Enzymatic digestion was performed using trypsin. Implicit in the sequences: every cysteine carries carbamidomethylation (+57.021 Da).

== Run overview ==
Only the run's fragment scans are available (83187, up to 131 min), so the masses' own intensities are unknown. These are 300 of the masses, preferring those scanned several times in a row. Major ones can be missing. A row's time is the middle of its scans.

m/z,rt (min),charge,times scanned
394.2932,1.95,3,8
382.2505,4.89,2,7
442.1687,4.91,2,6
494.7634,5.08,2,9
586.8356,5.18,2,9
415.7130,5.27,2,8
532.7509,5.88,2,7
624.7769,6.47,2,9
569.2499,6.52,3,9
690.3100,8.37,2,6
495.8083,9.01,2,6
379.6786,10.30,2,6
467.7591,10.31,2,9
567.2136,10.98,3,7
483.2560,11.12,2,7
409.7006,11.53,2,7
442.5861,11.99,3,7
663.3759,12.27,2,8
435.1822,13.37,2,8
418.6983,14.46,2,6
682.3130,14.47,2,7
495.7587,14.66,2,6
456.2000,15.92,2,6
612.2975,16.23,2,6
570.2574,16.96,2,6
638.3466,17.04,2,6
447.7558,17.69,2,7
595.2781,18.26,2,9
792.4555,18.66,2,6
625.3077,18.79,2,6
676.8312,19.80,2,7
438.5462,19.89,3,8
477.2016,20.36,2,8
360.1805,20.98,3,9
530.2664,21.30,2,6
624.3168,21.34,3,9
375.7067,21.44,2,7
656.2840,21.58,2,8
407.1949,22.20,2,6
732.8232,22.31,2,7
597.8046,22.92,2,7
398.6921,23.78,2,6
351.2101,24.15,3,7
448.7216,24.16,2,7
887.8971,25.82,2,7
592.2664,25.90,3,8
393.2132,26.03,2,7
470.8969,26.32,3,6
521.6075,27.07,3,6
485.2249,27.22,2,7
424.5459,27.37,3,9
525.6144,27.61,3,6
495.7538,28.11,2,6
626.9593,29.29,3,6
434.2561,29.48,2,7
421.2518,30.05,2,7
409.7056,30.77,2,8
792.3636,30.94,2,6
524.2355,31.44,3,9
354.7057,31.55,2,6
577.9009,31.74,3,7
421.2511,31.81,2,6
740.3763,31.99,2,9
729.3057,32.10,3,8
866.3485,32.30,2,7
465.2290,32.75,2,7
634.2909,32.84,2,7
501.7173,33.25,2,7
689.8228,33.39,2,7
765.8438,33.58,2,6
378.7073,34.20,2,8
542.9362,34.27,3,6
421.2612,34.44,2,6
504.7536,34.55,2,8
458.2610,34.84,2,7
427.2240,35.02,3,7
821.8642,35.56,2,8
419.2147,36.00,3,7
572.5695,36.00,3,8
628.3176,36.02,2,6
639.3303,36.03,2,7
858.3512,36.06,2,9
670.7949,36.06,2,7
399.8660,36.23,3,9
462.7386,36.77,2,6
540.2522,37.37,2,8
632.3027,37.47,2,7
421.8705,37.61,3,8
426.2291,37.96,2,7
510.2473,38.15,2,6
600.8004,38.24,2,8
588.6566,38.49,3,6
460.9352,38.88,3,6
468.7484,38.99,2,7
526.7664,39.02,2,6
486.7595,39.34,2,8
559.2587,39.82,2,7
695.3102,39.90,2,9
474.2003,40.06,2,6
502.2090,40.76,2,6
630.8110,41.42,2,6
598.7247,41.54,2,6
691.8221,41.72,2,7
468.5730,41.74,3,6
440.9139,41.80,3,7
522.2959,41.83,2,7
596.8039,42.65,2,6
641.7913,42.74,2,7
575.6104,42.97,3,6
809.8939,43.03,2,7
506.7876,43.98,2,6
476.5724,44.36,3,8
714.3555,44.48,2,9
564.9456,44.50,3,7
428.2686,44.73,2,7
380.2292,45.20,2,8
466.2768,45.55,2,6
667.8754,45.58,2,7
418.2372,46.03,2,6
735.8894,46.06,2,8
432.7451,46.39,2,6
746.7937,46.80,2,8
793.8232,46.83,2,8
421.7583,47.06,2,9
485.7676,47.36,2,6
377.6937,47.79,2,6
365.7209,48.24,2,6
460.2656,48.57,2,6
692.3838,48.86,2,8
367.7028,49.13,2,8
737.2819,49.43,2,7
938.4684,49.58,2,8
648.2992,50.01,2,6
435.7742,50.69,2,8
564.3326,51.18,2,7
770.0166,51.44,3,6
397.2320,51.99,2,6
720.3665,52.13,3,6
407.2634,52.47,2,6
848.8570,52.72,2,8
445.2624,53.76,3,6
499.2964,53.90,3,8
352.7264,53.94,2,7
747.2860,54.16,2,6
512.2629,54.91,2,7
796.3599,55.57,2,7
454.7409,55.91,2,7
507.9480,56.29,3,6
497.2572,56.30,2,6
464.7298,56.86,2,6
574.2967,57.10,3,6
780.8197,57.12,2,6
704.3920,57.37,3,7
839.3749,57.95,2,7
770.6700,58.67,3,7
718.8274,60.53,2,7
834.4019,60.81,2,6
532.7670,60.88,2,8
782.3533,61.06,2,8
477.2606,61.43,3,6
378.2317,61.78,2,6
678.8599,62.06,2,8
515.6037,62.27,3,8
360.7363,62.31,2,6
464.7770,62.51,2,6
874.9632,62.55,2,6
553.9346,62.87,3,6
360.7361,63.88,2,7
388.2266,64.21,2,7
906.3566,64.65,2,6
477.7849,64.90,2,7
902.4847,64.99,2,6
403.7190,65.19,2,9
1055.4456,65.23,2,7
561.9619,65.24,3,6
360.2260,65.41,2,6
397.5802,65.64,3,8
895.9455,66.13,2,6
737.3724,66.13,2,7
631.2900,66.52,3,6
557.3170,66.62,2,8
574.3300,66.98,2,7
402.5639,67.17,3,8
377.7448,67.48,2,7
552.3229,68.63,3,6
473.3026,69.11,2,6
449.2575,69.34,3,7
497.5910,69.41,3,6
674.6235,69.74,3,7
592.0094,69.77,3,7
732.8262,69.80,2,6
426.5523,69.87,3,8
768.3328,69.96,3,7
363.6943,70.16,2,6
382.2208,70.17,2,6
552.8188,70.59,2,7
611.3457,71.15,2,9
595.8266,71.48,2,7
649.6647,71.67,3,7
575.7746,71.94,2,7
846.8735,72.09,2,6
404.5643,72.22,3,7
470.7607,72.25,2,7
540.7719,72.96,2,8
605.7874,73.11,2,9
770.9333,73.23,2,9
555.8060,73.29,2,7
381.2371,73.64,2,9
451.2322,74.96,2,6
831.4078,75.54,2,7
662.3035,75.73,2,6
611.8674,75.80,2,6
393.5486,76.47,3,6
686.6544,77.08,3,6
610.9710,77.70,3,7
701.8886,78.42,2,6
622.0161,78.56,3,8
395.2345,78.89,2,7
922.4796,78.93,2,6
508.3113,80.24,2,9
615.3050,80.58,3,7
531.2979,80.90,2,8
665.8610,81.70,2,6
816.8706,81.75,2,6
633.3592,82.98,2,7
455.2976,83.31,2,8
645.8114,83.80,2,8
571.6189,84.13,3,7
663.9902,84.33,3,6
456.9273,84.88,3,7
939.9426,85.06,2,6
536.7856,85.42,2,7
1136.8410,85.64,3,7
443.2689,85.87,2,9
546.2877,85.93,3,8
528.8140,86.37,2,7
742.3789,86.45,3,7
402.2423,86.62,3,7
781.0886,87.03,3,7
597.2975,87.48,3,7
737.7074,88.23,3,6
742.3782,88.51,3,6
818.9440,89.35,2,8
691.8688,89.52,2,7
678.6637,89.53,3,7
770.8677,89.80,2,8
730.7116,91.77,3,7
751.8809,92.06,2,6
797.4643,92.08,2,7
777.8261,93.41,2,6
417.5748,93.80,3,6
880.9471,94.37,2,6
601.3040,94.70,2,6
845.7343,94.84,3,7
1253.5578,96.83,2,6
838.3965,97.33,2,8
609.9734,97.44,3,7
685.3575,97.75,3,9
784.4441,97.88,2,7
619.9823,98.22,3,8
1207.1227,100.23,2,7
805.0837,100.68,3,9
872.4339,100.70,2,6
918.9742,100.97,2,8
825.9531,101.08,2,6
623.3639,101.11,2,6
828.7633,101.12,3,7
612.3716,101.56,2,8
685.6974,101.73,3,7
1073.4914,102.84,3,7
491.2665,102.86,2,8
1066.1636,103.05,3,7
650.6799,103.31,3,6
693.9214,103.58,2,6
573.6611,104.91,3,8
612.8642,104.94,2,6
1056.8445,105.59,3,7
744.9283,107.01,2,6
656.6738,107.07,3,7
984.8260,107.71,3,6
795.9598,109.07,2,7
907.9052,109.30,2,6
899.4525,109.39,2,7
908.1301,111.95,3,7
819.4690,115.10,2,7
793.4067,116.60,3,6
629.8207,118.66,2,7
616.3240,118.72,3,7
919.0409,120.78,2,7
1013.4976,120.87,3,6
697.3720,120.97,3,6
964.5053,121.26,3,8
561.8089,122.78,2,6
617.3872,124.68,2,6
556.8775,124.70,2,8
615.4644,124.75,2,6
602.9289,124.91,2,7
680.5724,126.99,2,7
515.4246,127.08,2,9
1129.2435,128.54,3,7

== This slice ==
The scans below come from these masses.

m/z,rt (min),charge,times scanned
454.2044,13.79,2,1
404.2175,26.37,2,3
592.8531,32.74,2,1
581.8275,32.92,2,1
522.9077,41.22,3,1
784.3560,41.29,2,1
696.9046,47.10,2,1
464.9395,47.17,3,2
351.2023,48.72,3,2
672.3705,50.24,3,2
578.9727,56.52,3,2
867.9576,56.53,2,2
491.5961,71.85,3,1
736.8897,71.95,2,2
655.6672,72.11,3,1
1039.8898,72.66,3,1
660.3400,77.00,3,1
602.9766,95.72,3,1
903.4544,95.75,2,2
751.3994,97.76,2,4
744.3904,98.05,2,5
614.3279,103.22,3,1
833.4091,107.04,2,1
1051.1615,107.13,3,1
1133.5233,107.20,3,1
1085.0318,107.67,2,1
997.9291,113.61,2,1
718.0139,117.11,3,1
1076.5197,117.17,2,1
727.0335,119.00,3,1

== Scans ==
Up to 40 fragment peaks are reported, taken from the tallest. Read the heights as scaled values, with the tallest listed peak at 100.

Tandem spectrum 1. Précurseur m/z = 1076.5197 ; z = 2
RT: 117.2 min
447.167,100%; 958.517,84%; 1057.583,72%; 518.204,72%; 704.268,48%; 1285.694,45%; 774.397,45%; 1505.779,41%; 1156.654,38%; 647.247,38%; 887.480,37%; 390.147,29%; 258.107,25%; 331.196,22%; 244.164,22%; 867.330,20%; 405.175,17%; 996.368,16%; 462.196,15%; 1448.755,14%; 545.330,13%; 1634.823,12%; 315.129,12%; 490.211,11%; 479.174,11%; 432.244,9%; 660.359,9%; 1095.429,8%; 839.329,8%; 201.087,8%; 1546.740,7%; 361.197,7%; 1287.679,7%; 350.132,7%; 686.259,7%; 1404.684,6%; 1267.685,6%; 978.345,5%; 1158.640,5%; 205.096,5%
Rank 1: [-17.0265]-QMFGAEGYEVVAINDLTSPK
Match confidence: near certain
Assignments: 447.167 = b4, 958.517 = y9, 1057.583 = y10, 518.204 = b5, 704.268 = b7, 1285.694 = y12, 774.397 = y7, 1505.779 = y14, 1156.654 = y11, 647.247 = b6, 887.480 = y8, 390.147 = b3, 258.107 = int(GAE), 331.196 = y3, 244.164 = y2, 867.330 = b8, 405.175 = int(FGAE), 996.368 = b9, 1448.755 = y13, 545.330 = y5, 1634.823 = y15, 315.129 = int(GAEG), 490.211 = a5, 479.174 = int(EGYE), 432.244 = y4, 660.359 = y6, 201.087 = int(AE), 350.132 = int(EGY), 686.259 = b7-H2O, 1267.685 = y12-H2O, 205.096 = int(FG)

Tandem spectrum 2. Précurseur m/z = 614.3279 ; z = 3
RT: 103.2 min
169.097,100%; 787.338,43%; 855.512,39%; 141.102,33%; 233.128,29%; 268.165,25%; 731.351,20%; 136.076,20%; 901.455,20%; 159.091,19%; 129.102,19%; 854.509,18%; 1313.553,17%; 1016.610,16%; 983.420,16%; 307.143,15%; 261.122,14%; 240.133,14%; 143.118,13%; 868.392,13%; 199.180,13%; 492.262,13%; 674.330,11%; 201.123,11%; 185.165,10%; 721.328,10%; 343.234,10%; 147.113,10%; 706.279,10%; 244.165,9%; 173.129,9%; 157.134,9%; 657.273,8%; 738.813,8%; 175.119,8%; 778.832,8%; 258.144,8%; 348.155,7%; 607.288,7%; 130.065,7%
Rank 1: LLEDGINAIGLGPQGMGGK via the M+1 peak
Match confidence: toss-up
Assignments: 731.351 = y8, 901.455 = y10, 129.102 = y1-H2O, 199.180 = a2, 674.330 = y7, 147.113 = y1

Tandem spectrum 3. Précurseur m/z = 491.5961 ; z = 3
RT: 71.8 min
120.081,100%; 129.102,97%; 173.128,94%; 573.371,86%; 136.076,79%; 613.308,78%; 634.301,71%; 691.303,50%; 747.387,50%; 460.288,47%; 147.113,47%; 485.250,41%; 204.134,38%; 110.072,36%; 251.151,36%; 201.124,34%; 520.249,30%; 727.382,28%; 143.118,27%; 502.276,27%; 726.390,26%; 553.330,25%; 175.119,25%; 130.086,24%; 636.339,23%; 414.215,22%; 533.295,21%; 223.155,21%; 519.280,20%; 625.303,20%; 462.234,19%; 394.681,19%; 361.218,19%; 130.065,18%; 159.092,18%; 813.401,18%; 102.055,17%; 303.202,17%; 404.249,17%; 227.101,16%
Rank 1: HIYAQIIDDTVGK
Match confidence: near certain
Assignments: 129.102 = y1-H2O, 173.128 = int(TV-CO), 136.076 = immonium Y, 613.308 = b5, 634.301 = y6, 747.387 = y7, 147.113 = y1, 485.250 = b4, 204.134 = y2, 110.072 = immonium H, 251.151 = b2, 201.124 = int(TV), 726.390 = b6, 130.086 = y1-NH3, 414.215 = b3, 223.155 = a2, 519.280 = y5, 303.202 = y3, 404.249 = y4

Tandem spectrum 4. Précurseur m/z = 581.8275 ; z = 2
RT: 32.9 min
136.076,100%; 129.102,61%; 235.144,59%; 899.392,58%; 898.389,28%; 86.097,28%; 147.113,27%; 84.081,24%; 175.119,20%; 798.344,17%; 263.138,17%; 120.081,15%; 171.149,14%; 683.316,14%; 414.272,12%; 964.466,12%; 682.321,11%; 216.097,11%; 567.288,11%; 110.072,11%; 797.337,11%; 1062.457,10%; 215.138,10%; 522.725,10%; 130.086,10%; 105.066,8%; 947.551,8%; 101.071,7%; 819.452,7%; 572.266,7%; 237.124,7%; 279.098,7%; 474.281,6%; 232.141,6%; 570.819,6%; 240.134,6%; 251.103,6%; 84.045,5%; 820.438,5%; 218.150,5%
Rank 1: SQKEYLPAVK
Match confidence: very likely
Assignments: 136.076 = immonium Y, 129.102 = y1-H2O, 86.097 = immonium L/I, 147.113 = y1, 84.081 = immonium K-NH3, 414.272 = y4, 216.097 = b2, 130.086 = y1-NH3, 947.551 = y8, 101.071 = immonium Q, 819.452 = y7, 474.281 = y8(2+), 84.045 = immonium E-H2O

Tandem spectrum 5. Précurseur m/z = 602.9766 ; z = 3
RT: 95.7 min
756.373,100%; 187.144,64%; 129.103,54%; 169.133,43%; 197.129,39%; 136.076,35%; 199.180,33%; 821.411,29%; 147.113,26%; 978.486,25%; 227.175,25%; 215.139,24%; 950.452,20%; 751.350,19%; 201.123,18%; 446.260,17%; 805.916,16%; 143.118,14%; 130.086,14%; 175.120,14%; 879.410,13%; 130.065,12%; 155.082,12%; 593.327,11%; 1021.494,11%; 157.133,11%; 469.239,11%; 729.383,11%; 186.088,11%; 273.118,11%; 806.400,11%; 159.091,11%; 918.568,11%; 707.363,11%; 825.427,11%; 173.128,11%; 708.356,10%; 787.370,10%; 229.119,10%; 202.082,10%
Rank 1: TLNSAIANAENNFGLEK via the M+1 peak
Match confidence: near certain
Assignments: 187.144 = a2, 129.103 = y1-H2O, 197.129 = b2-H2O, 821.411 = y7, 147.113 = y1, 215.139 = b2, 950.452 = y8, 446.260 = y4, 130.086 = y1-NH3, 593.327 = y5, 1021.494 = y9, 469.239 = b5-H2O, 273.118 = int(NSA), 707.363 = y6, 787.370 = y15-H2O(2+)

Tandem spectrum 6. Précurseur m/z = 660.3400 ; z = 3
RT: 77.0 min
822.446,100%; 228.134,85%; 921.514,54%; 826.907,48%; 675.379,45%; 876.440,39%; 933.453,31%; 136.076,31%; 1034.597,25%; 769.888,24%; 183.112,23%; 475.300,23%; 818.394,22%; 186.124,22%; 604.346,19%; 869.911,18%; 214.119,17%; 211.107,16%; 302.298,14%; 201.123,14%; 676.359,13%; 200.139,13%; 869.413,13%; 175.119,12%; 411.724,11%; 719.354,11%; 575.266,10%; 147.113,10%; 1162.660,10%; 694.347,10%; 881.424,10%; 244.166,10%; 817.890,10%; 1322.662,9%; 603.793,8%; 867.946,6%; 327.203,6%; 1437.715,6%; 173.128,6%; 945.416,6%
Rank 1: INVNTE[+14.0157]CQLAFAEATRK
Match confidence: very likely
Assignments: 822.446 = y7, 228.134 = b2, 826.907 = y14(2+), 675.379 = y6, 876.440 = y15(2+), 769.888 = y13(2+), 475.300 = y4, 818.394 = y14-NH3(2+), 186.124 = int(NV-CO), 604.346 = y5, 214.119 = int(NV), 211.107 = b2-NH3, 200.139 = a2, 411.724 = y7(2+), 147.113 = y1, 327.203 = b3, 1437.715 = y12

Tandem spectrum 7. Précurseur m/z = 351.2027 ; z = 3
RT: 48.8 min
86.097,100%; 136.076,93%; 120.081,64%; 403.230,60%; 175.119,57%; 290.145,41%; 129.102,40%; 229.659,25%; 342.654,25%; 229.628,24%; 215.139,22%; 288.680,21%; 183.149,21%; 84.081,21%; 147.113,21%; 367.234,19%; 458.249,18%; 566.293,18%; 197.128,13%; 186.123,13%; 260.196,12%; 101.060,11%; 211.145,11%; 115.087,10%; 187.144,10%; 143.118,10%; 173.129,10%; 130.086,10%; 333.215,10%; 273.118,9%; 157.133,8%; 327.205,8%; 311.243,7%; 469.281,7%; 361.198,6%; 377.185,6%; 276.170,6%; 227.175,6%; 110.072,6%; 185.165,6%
Rank 1: FKPIYIDR
Match confidence: near certain
Assignments: 86.097 = immonium L/I, 136.076 = immonium Y, 120.081 = immonium F, 403.230 = y3, 175.119 = y1, 290.145 = y2, 183.149 = int(PI-CO), 84.081 = immonium K-NH3, 566.293 = y4, 211.145 = int(PI), 273.118 = y2-NH3, 469.281 = b4-NH3, 276.170 = b2

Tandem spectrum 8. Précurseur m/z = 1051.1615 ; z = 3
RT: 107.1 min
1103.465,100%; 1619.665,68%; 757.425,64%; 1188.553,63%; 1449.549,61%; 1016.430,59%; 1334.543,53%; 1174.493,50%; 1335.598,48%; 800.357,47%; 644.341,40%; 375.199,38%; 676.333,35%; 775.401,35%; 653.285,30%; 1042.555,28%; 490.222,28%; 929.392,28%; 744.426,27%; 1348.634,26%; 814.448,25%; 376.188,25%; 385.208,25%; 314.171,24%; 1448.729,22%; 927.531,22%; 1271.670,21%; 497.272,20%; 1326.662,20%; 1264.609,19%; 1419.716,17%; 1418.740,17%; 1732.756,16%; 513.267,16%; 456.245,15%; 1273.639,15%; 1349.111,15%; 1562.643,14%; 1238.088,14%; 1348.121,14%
Rank 1: AIEAAGYVPGKDVFIGLDCASSEFYDAER via the M+1 peak
Match confidence: near certain
Assignments: 1103.465 = y9, 1619.665 = y14, 1188.553 = y21(2+), 1449.549 = y12, 1016.430 = y8, 1334.543 = y11, 1174.493 = y10, 800.357 = y6, 644.341 = int(PGKDVF), 375.199 = y3, 676.333 = b7, 775.401 = b8, 653.285 = y5, 490.222 = y4, 929.392 = y7, 1348.634 = y24(2+) M+1, 385.208 = b4, 314.171 = b3, 1271.670 = b13, 497.272 = int(PGKDV), 1418.740 = b14, 1732.756 = y15, 513.267 = b6, 456.245 = b5, 1562.643 = y13, 1238.088 = y22(2+), 1348.121 = y24(2+)

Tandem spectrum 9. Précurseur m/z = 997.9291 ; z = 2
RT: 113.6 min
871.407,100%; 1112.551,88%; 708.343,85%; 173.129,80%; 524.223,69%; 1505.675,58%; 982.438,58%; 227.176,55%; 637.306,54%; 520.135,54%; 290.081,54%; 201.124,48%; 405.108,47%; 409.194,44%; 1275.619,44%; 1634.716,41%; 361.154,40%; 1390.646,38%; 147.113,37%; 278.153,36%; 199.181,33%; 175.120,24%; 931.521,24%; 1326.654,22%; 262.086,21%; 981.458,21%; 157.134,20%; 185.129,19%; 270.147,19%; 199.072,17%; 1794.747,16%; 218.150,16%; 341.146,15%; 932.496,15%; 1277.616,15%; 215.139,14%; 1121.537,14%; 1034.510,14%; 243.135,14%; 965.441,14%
Rank 1: SLCEDDYLQYALDMMK
Match confidence: near certain
Assignments: 871.407 = y7, 1112.551 = y9, 708.343 = y6, 173.129 = a2, 524.223 = y4, 1505.675 = y12, 982.438 = y8-NH3, 637.306 = y5, 520.135 = int(CEDD), 290.081 = int(CE), 201.124 = b2, 405.108 = int(CED), 409.194 = y3, 1275.619 = y10, 1634.716 = y13, 361.154 = b3, 1390.646 = y11, 147.113 = y1, 278.153 = y2, 262.086 = int(CE-CO), 981.458 = y8-H2O, 157.134 = int(AL-CO), 185.129 = int(AL), 1794.747 = y14

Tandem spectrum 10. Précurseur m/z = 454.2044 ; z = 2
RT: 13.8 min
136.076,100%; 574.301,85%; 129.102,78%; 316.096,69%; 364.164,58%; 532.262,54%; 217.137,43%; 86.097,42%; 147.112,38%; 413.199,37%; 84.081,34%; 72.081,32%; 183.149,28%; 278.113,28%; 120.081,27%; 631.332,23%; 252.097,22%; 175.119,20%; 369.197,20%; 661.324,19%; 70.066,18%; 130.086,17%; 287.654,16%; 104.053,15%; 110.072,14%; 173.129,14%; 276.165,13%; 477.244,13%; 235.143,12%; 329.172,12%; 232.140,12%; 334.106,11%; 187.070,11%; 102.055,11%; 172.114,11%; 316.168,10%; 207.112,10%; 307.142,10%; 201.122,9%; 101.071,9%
Rank 1: EGM[+15.9949]PIGCK
Match confidence: near certain
Assignments: 574.301 = y5, 129.102 = y1-H2O, 316.096 = b3-H2O, 364.164 = y3, 86.097 = immonium L/I, 147.112 = y1, 84.081 = immonium K-NH3, 70.066 = immonium P, 130.086 = y1-NH3, 287.654 = y5(2+), 104.053 = immonium M, 477.244 = y4, 334.106 = b3, 187.070 = b2, 102.055 = a1, 307.142 = y2

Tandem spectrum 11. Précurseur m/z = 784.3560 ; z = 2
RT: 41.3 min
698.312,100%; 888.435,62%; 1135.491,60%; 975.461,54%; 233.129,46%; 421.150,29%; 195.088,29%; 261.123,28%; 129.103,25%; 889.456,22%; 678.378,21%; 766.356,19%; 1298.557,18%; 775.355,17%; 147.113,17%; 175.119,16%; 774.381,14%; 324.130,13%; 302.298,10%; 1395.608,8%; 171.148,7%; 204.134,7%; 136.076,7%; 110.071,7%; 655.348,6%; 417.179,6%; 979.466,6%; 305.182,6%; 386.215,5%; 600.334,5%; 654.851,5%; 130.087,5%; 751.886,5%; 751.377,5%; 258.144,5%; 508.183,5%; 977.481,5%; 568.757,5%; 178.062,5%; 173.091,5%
Rank 1: GHETYGEDPYLTGK via the M+1 peak
Match confidence: near certain
Assignments: 195.088 = b2, 129.103 = y1-H2O, 678.378 = y6, 147.113 = y1, 324.130 = b3, 204.134 = y2, 136.076 = immonium Y, 110.071 = immonium H, 979.466 = y9, 305.182 = y3, 130.087 = y1-NH3

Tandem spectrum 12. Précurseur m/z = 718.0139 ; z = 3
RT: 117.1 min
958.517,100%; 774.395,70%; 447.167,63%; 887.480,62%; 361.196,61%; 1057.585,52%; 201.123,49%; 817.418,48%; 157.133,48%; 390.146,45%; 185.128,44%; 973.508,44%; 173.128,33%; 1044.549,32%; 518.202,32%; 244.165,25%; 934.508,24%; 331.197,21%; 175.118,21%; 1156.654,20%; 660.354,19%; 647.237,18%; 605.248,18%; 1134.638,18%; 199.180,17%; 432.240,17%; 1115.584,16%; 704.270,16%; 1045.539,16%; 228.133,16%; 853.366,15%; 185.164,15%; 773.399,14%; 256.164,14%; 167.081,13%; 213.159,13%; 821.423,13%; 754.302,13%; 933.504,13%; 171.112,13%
Same neutral mass as scan 1, in a different charge state and at about the same time. Shared peaks include that scan's y3, y4, y6, y7, y8, y9, y10 and y11.
Rank 1: [-17.0265]-QMFGAEGYEVVAINDLTSPK
Match confidence: near certain
Assignments: 958.517 = y9, 774.395 = y7, 447.167 = b4, 887.480 = y8, 1057.585 = y10, 390.146 = b3, 518.202 = b5, 244.165 = y2, 331.197 = y3, 1156.654 = y11, 660.354 = y6, 432.240 = y4, 704.270 = b7, 228.133 = int(IN), 171.112 = int(VA)
Probably mixed in: ALASYVAACQAAGVVIEDWR, 3+, precursor 717.36. Ions: 175.118 = y1, 185.128 = b2, 256.164 = b3, 361.196 = y2, 817.418 = y6, 973.508 = y8, 1044.549 = y9, 1115.584 = y10

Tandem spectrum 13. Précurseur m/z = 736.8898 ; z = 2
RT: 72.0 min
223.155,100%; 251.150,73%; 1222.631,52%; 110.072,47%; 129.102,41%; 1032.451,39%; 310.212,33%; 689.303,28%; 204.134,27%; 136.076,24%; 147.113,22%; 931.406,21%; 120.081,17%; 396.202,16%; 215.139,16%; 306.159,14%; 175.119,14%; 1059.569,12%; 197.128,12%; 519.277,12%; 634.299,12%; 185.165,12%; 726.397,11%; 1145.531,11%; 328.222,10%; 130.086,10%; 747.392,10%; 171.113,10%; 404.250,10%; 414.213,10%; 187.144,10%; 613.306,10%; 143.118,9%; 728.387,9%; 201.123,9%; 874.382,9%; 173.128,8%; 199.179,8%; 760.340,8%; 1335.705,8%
Same neutral mass as scan 3, in a different charge state and at about the same time. Recurring here: that scan's b5, b6, y1, y2, y4, y5, y6 and y7.
Rank 1: HIYAQIIDDTVGK
Match confidence: near certain
Assignments: 223.155 = a2, 251.150 = b2, 1222.631 = y11, 110.072 = immonium H, 129.102 = y1-H2O, 204.134 = y2, 136.076 = immonium Y, 147.113 = y1, 396.202 = b3-H2O, 1059.569 = y10, 519.277 = y5, 634.299 = y6, 726.397 = b6, 130.086 = y1-NH3, 747.392 = y7, 404.250 = y4, 414.213 = b3, 613.306 = b5, 201.123 = int(TV), 173.128 = int(TV-CO), 1335.705 = y12

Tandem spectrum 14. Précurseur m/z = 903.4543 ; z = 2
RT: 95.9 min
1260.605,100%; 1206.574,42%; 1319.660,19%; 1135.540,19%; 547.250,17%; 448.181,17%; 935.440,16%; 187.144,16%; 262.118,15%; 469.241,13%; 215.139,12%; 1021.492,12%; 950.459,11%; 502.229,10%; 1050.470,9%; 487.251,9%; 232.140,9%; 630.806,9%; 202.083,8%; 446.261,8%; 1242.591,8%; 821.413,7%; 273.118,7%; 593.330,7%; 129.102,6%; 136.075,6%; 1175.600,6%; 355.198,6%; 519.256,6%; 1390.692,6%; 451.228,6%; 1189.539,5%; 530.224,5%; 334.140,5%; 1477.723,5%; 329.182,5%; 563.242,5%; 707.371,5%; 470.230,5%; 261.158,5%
Rank 1: TLNSAIANAENNFGLEK
Match confidence: near certain
Assignments: 1206.574 = y11, 1319.660 = y12, 1135.540 = y10, 187.144 = a2, 262.118 = int(NF), 469.241 = b5-H2O, 215.139 = b2, 1021.492 = y9, 950.459 = y8, 487.251 = b5, 202.083 = int(NS), 446.261 = y4, 821.413 = y7, 273.118 = int(NSA), 593.330 = y5, 129.102 = y1-H2O, 1390.692 = y13, 1189.539 = y11-NH3, 1477.723 = y14, 329.182 = b3, 707.371 = y6

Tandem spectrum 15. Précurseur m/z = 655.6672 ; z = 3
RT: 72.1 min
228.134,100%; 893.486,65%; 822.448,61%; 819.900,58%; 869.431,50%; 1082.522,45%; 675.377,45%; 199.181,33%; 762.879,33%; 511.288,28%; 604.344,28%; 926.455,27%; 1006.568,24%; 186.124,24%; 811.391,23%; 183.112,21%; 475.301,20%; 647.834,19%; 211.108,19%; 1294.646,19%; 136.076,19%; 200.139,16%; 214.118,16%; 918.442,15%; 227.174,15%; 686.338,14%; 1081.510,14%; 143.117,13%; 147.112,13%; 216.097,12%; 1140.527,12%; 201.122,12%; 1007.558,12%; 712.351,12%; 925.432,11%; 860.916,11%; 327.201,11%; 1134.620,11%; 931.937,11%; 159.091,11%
Compared with scan 6, the neutral mass is about 14.02 Da lighter. The peaks in common include scan 6's b2, b3, y1, y4, y5, y6 and y7. Shifted by that mass, divided by the ion's charge: scan 6's y13(2+) to 762.879, y14(2+) to 819.900, y15(2+) to 869.431.
Rank 1: INVNTECQLAFAEATRK
Match confidence: near certain
Assignments: 228.134 = b2, 893.486 = y8, 822.448 = y7, 819.900 = y14(2+), 869.431 = y15(2+), 675.377 = y6, 762.879 = y13(2+), 604.344 = y5, 926.455 = y16(2+), 1006.568 = y9, 186.124 = int(NV-CO), 811.391 = y14-NH3(2+), 475.301 = y4, 647.834 = y11(2+), 211.108 = b2-NH3, 1294.646 = y11, 200.139 = a2, 214.118 = int(NV), 147.112 = y1, 216.097 = int(NT), 712.351 = y12(2+), 860.916 = y15-NH3(2+), 327.201 = b3, 1134.620 = y10

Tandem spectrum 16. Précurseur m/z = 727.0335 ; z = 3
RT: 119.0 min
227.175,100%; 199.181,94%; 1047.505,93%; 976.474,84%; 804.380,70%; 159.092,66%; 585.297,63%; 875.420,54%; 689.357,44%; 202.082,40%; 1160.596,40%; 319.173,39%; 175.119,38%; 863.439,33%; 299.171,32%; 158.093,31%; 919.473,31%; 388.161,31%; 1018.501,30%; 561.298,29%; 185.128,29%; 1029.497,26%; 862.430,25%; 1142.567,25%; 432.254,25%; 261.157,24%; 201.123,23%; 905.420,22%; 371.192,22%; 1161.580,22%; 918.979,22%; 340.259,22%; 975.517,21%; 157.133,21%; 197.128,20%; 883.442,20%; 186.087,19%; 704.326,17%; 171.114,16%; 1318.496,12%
Rank 1: SNWFLEQIIATADQEIGSR via the M+1 peak
Match confidence: near certain
Assignments: 227.175 = int(II), 199.181 = int(II-CO), 1047.505 = y10, 976.474 = y9, 804.380 = y7, 159.092 = immonium W, 875.420 = y8, 689.357 = y6, 202.082 = b2, 1160.596 = y11, 319.173 = y3, 175.119 = y1, 158.093 = y1-NH3, 388.161 = b3, 1018.501 = b8, 561.298 = y5, 185.128 = int(IA), 1029.497 = y10-H2O, 432.254 = y4, 905.420 = b7, 371.192 = int(LEQ), 157.133 = int(IA-CO), 171.114 = int(IG)

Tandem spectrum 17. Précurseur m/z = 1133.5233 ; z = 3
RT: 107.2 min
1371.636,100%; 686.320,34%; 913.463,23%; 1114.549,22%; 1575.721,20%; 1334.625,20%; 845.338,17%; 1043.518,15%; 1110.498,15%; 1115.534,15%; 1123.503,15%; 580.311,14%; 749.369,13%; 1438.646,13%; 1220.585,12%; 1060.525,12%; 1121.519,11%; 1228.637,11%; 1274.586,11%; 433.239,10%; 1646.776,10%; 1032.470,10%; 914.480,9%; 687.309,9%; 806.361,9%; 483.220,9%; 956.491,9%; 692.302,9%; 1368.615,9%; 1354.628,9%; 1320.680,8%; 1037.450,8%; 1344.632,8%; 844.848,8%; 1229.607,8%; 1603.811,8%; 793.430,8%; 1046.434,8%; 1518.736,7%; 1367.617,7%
Rank 1: SYKYYTDSIVNPDGFAGFPCASYNVFTANK via the M+2 peak
Match confidence: very likely
Assignments: 1371.636 = y12, 686.320 = y12(2+), 1114.549 = y10, 1575.721 = y14, 1334.625 = b11, 1043.518 = y9, 580.311 = y5, 1220.585 = b10, 1121.519 = b9, 1274.586 = y11, 433.239 = y4, 1646.776 = y15, 687.309 = b5-H2O, 806.361 = b6, 956.491 = y8, 1354.628 = y12-NH3, 793.430 = y7

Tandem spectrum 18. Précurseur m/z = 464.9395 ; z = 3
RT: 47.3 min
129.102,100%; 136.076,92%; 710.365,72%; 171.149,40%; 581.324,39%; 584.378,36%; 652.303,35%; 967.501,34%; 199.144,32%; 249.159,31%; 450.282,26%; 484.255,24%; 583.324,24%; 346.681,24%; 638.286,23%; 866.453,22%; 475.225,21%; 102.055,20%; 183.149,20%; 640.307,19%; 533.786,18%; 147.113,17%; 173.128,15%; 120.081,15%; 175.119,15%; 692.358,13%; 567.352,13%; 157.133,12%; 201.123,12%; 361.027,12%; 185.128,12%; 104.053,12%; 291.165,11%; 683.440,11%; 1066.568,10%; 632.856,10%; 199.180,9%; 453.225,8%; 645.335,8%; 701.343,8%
Rank 1: KVVVTGVEMFRK
Match confidence: near certain
Assignments: 129.102 = y1-H2O, 710.365 = y5, 171.149 = int(VV-CO), 581.324 = y4, 584.378 = b6, 967.501 = y8, 199.144 = int(VV), 450.282 = y3, 484.255 = y8(2+), 583.324 = y10(2+), 346.681 = y5-H2O(2+), 866.453 = y7, 102.055 = immonium E, 533.786 = y9(2+), 147.113 = y1, 173.128 = int(VT-CO), 120.081 = immonium F, 692.358 = y5-H2O, 567.352 = b6-NH3, 201.123 = int(VT), 104.053 = immonium M, 291.165 = y4(2+), 683.440 = b7, 1066.568 = y9, 632.856 = y11(2+)

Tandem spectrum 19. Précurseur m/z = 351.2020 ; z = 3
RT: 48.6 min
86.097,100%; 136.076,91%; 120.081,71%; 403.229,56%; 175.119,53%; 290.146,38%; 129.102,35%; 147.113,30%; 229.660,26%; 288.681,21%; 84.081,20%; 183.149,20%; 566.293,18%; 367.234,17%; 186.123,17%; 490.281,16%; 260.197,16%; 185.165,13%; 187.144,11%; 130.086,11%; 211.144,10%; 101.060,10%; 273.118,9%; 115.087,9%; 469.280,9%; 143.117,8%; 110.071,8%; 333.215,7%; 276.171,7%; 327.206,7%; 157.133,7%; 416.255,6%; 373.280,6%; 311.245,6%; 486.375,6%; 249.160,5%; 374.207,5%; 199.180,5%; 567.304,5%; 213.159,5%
The same precursor as scan 7 and at about the same time. Shared peaks include scan 7's b2, y1, y2, y3 and y4.
Rank 1: FKPIYIDR
Match confidence: near certain
Assignments: 86.097 = immonium L/I, 136.076 = immonium Y, 120.081 = immonium F, 403.229 = y3, 175.119 = y1, 290.146 = y2, 84.081 = immonium K-NH3, 183.149 = int(PI-CO), 566.293 = y4, 211.144 = int(PI), 273.118 = y2-NH3, 469.280 = b4-NH3, 276.171 = b2, 374.207 = int(PIY)

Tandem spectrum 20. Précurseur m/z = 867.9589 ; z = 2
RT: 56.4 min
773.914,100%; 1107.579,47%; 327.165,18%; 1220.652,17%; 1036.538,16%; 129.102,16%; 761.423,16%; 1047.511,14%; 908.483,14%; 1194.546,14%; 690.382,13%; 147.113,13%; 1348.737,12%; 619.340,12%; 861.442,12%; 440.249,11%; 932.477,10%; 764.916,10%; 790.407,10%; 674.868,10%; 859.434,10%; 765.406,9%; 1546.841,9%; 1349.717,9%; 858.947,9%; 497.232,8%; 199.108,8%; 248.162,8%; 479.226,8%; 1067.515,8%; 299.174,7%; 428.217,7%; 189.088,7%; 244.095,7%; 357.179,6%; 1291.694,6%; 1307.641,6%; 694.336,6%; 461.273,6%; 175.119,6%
Rank 1: STPTGAIAQFAAGGKETK
Match confidence: near certain
Assignments: 773.914 = y16(2+), 1107.579 = y11, 327.165 = int(PTGA), 1220.652 = y12, 1036.538 = y10, 129.102 = y1-H2O, 761.423 = y8, 908.483 = y9, 690.382 = y7, 147.113 = y1, 1348.737 = y14, 619.340 = y6, 440.249 = int(PTGAI), 764.916 = y16-H2O(2+), 674.868 = y14(2+), 859.434 = prec-NH3(2+), 765.406 = y16-NH3(2+), 1546.841 = y16, 858.947 = prec-H2O(2+), 497.232 = b6-H2O, 199.108 = int(TP), 248.162 = y2, 189.088 = b2, 357.179 = int(TPTG), 1291.694 = y13
Probably mixed in: LANEIM[+15.9949]DAANNTGASVK, 2+, precursor 867.92. Ions: 299.174 = b3, 428.217 = b4, 461.273 = y5, 790.407 = y8, 861.442 = y9, 932.477 = y10, 1047.511 = y11, 1194.546 = y12

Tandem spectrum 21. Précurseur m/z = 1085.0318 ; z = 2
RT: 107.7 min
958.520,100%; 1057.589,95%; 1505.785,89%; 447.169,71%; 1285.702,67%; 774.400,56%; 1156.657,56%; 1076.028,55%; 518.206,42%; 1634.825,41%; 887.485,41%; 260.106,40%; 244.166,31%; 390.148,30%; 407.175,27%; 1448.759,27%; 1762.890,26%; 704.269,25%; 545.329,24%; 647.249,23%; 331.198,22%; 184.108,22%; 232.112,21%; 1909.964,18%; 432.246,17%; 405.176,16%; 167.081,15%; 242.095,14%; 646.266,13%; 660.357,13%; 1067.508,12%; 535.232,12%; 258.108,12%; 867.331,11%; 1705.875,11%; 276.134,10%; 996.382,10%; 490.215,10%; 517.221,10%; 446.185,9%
Compared with scan 1, this peptide measures about 17.02 Da heavier. Shared peaks include scan 1's y8, y9, y10, y11, y12, y13, y14 and y15. Moved by the same mass: that scan's b3 to 407.175, b5 to 535.232.
Rank 1: QMFGAEGYEVVAINDLTSPK
Match confidence: near certain
Assignments: 958.520 = y9, 1057.589 = y10, 1505.785 = y14, 447.169 = b4-NH3, 1285.702 = y12, 774.400 = y7, 1156.657 = y11, 1076.028 = prec-H2O(2+), 518.206 = b5-NH3, 1634.825 = y15, 887.485 = y8, 260.106 = b2, 244.166 = y2, 390.148 = b3-NH3, 407.175 = b3, 1448.759 = y13, 1762.890 = y17, 704.269 = b7-NH3, 545.329 = y5, 647.249 = b6-NH3, 331.198 = y3, 232.112 = a2, 1909.964 = y18, 432.246 = y4, 405.176 = int(FGAE), 242.095 = b2-H2O, 646.266 = b6-H2O, 660.357 = y6, 535.232 = b5, 258.108 = int(GAE), 867.331 = b8-NH3, 1705.875 = y16, 276.134 = int(FGA), 996.382 = b9-NH3, 517.221 = b5-H2O, 446.185 = b4-H2O

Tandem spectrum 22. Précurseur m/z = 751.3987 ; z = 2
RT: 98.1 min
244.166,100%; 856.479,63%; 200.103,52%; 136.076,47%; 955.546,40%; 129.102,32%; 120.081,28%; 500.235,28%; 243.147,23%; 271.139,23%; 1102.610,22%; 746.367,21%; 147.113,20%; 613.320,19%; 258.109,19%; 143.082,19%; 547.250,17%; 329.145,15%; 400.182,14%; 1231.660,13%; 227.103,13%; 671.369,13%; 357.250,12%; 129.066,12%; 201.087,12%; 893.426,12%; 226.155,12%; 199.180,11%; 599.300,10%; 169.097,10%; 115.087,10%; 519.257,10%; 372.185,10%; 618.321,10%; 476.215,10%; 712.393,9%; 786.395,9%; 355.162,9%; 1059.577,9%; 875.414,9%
Rank 1: AAGAEFVGAED[+14.0157]LIPK
Match confidence: toss-up
Alternative assignments: AAGAEFVGAE[+14.0157]DLIPK (long shot)
The fragments leave the site open.
Assignments (best match): 244.166 = y2, 856.479 = y8, 200.103 = b3, 955.546 = y9, 129.102 = y1-H2O, 120.081 = immonium F, 243.147 = a4, 271.139 = b4, 1102.610 = y10, 147.113 = y1, 258.109 = int(GAE), 143.082 = b2, 547.250 = b6, 329.145 = int(AGAE), 400.182 = b5, 1231.660 = y11, 357.250 = y3, 129.066 = int(AG), 201.087 = int(AE), 226.155 = y2-H2O, 115.087 = a2, 519.257 = a6, 372.185 = a5

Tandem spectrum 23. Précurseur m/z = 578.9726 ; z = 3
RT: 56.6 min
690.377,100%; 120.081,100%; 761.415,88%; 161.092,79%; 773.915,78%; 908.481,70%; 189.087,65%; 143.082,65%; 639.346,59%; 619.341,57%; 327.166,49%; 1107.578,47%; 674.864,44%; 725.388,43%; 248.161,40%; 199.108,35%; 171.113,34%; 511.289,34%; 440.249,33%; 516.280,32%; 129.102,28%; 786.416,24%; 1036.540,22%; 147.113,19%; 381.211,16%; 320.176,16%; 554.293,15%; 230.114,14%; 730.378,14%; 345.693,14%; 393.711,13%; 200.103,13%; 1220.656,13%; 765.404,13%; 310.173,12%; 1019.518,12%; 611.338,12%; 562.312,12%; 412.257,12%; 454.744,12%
Same neutral mass as scan 20, at another charge and at about the same time. Shared peaks include that scan's y7, y8, y9, y10, y11, y12, y14(2+) and y16(2+).
Rank 1: STPTGAIAQFAAGGKETK
Match confidence: near certain
Assignments: 690.377 = y7, 120.081 = immonium F, 761.415 = y8, 161.092 = a2, 773.915 = y16(2+), 908.481 = y9, 189.087 = b2, 143.082 = int(AA), 619.341 = y6, 327.166 = int(PTGA), 1107.578 = y11, 674.864 = y14(2+), 725.388 = y15(2+), 248.161 = y2, 199.108 = int(TP), 171.113 = int(TP-CO), 511.289 = int(PTGAIA), 440.249 = int(PTGAI), 516.280 = y16(3+), 129.102 = y1-H2O, 1036.540 = y10, 147.113 = y1, 381.211 = y8(2+), 554.293 = y11(2+), 230.114 = int(TGA), 345.693 = y7(2+), 200.103 = int(AQ), 1220.656 = y12, 765.404 = y16-NH3(2+), 310.173 = y6(2+), 1019.518 = y10-NH3, 454.744 = y9(2+)

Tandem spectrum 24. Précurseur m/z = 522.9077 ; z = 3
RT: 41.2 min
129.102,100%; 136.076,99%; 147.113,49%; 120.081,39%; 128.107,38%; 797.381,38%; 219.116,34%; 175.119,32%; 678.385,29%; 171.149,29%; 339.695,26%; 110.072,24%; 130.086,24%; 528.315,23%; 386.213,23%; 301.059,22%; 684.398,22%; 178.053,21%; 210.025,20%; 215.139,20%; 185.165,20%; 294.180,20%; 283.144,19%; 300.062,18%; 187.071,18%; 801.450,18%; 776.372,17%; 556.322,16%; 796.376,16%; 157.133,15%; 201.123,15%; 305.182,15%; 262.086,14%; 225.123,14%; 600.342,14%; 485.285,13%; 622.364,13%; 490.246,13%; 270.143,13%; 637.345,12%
Rank 1: GHETYGEDPYLTGK
Match confidence: very likely
Assignments: 129.102 = y1-H2O, 136.076 = immonium Y, 147.113 = y1, 678.385 = y6, 339.695 = y6(2+), 110.072 = immonium H, 130.086 = y1-NH3, 201.123 = y4-NH3(2+), 305.182 = y3, 490.246 = y9(2+)

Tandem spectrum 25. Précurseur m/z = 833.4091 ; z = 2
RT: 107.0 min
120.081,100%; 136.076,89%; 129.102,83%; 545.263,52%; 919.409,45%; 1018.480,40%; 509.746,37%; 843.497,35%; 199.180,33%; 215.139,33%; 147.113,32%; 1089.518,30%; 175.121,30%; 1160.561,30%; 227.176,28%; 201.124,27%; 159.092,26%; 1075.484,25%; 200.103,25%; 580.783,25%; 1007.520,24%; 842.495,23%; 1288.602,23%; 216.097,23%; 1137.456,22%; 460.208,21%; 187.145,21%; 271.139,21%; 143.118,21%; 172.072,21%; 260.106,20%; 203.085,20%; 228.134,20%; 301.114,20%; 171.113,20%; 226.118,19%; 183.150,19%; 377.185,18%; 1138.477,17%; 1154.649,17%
Rank 1: unidentified

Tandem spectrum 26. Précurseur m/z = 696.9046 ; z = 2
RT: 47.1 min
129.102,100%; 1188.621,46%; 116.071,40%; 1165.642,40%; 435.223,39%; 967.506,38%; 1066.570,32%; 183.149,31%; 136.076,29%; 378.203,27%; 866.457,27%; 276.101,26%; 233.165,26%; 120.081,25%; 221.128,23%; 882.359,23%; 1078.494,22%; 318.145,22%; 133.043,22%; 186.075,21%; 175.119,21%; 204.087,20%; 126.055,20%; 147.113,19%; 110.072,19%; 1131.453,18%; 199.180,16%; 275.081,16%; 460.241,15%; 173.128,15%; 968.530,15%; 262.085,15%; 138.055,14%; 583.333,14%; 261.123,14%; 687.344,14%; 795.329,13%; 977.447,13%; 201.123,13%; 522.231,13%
Same neutral mass as scan 18, at another charge and at about the same time. The peaks in common include scan 18's y1, y7, y8 and y9.
Rank 1: KVVVTGVEMFRK
Match confidence: very likely
Assignments: 129.102 = y1-H2O, 1165.642 = y10, 967.506 = y8, 1066.570 = y9, 866.457 = y7, 120.081 = immonium F, 147.113 = y1

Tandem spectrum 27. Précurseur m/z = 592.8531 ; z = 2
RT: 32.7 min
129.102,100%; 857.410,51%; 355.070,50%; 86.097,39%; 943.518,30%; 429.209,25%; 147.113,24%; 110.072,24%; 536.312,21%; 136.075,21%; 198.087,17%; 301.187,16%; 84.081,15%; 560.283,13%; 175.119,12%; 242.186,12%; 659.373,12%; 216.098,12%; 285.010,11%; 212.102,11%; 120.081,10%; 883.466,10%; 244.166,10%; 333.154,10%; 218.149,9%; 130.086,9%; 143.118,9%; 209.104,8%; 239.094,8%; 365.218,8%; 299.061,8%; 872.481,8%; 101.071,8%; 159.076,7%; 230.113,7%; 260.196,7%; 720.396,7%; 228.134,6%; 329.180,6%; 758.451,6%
Rank 1: IKANVAELQAK
Match confidence: near certain
Assignments: 129.102 = y1-H2O, 86.097 = immonium L/I, 943.518 = y9, 147.113 = y1, 536.312 = y10(2+), 84.081 = immonium K-NH3, 242.186 = b2, 659.373 = y6, 218.149 = y2, 130.086 = y1-NH3, 872.481 = y8, 101.071 = immonium Q, 329.180 = y3-NH3

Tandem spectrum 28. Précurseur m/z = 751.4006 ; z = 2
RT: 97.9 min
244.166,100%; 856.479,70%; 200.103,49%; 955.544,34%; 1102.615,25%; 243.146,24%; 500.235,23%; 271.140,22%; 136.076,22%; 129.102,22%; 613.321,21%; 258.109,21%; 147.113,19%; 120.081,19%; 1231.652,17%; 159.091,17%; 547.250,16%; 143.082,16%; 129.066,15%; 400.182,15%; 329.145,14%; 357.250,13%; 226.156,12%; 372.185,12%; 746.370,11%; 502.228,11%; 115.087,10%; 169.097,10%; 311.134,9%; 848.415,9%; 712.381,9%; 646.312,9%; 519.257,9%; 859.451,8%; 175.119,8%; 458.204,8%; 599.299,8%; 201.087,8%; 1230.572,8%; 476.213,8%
Rank 1: AAGAEFVGAED[+14.0157]LIPK
Match confidence: toss-up
Alternative assignments: AAGAEFVGAE[+14.0157]DLIPK (long shot)
The fragments leave the site open.
Assignments (best match): 244.166 = y2, 856.479 = y8, 200.103 = b3, 955.544 = y9, 1102.615 = y10, 243.146 = a4, 271.140 = b4, 129.102 = y1-H2O, 258.109 = int(GAE), 147.113 = y1, 120.081 = immonium F, 1231.652 = y11, 547.250 = b6, 143.082 = b2, 129.066 = int(AG), 400.182 = b5, 329.145 = int(AGAE), 357.250 = y3, 226.156 = y2-H2O, 372.185 = a5, 115.087 = a2, 519.257 = a6, 201.087 = int(AE)

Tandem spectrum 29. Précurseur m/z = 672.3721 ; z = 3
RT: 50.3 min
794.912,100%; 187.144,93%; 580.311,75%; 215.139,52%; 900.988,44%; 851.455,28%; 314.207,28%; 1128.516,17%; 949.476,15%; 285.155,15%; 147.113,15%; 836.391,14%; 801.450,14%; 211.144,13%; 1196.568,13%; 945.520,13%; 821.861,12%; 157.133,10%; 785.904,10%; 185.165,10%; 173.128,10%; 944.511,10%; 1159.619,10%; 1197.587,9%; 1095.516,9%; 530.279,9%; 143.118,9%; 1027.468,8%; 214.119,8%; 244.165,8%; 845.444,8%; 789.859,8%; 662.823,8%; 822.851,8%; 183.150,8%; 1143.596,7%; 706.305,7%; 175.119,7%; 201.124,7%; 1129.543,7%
Rank 1: TIVLPETEDKRTLAATEK
Match confidence: toss-up
Assignments: 794.912 = y14(2+), 187.144 = a2, 215.139 = b2, 900.988 = y16(2+), 851.455 = y15(2+), 314.207 = b3, 147.113 = y1, 211.144 = int(LP), 785.904 = y14-H2O(2+), 183.150 = int(LP-CO)

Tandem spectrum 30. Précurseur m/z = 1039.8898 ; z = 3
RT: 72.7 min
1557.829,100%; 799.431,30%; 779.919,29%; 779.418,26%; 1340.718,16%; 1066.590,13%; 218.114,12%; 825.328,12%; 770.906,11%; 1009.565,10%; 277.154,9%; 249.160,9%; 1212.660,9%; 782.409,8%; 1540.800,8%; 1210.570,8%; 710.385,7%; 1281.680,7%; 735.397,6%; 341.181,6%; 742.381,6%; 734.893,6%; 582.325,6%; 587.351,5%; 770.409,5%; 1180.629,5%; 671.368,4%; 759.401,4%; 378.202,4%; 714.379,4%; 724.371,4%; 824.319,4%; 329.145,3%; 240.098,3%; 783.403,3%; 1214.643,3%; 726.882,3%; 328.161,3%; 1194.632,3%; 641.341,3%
Rank 1: no peptide assigned

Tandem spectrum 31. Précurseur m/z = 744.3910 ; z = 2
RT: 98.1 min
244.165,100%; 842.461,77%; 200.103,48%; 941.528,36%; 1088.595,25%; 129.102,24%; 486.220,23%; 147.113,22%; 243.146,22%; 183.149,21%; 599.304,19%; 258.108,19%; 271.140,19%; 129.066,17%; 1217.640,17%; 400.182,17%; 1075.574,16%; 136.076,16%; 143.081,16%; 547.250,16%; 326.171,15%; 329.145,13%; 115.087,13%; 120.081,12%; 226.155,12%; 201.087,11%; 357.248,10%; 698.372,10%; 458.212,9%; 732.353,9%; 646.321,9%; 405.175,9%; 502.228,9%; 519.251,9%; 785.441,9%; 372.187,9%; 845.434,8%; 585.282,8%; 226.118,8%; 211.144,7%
Rank 1: AAGAEFVGAEDLIPK
Match confidence: near certain
Assignments: 244.165 = y2, 842.461 = y8, 200.103 = b3, 941.528 = y9, 1088.595 = y10, 129.102 = y1-H2O, 147.113 = y1, 243.146 = a4, 183.149 = int(IP-CO), 258.108 = int(GAE), 271.140 = b4, 129.066 = int(AG), 1217.640 = y11, 400.182 = b5, 143.081 = b2, 547.250 = b6, 329.145 = int(AGAE), 115.087 = a2, 120.081 = immonium F, 226.155 = y2-H2O, 201.087 = int(AE), 357.248 = y3, 646.321 = b7, 405.175 = int(GAEF), 785.441 = y7, 372.187 = a5, 211.144 = int(IP)

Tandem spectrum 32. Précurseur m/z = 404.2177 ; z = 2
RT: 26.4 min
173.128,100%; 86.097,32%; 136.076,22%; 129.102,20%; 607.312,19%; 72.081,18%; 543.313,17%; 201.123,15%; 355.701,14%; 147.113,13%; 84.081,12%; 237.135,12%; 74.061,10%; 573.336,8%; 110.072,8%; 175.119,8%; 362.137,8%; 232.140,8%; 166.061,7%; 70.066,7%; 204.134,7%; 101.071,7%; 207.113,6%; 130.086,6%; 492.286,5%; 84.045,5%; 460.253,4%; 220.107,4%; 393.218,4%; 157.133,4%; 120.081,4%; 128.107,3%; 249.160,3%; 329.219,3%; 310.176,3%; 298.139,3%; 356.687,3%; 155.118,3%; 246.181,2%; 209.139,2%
Rank 1: TVDVM[+15.9949]VK
Match confidence: near certain
Assignments: 173.128 = a2, 129.102 = y1-H2O, 607.312 = y5, 72.081 = immonium V, 543.313 = y5-CH4SO, 201.123 = b2, 147.113 = y1, 84.081 = immonium K-NH3, 74.061 = a1, 362.137 = int(DVM[+15.9949]), 130.086 = y1-NH3, 492.286 = y4, 393.218 = y3, 329.219 = y3-CH4SO, 298.139 = b3-H2O, 246.181 = y2

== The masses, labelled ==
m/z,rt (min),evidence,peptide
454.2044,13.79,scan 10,EGM[+15.9949]PIGCK
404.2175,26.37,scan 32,TVDVM[+15.9949]VK
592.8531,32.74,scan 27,IKANVAELQAK
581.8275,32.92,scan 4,SQKEYLPAVK
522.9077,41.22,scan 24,GHETYGEDPYLTGK
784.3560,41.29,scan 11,GHETYGEDPYLTGK via the M+1 peak
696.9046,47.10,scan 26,KVVVTGVEMFRK
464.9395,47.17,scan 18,KVVVTGVEMFRK
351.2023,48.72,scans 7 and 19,FKPIYIDR
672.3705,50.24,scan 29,TIVLPETEDKRTLAATEK (uncertain)
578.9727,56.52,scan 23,STPTGAIAQFAAGGKETK
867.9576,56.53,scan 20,STPTGAIAQFAAGGKETK
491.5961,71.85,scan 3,HIYAQIIDDTVGK
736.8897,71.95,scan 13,HIYAQIIDDTVGK
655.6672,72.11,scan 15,INVNTECQLAFAEATRK
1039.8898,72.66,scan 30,unlabelled
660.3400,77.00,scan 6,INVNTE[+14.0157]CQLAFAEATRK
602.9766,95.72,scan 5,TLNSAIANAENNFGLEK via the M+1 peak
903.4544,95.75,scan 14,TLNSAIANAENNFGLEK
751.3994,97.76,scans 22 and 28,AAGAEFVGAED[+14.0157]LIPK (site uncertain)
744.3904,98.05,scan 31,AAGAEFVGAEDLIPK
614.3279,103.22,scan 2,LLEDGINAIGLGPQGMGGK via the M+1 peak (uncertain)
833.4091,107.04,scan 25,unlabelled
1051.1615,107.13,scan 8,AIEAAGYVPGKDVFIGLDCASSEFYDAER via the M+1 peak
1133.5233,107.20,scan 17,SYKYYTDSIVNPDGFAGFPCASYNVFTANK via the M+2 peak
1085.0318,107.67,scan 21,QMFGAEGYEVVAINDLTSPK
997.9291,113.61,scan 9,SLCEDDYLQYALDMMK
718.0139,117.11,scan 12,[-17.0265]-QMFGAEGYEVVAINDLTSPK
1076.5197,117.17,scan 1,[-17.0265]-QMFGAEGYEVVAINDLTSPK
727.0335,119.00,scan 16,SNWFLEQIIATADQEIGSR via the M+1 peak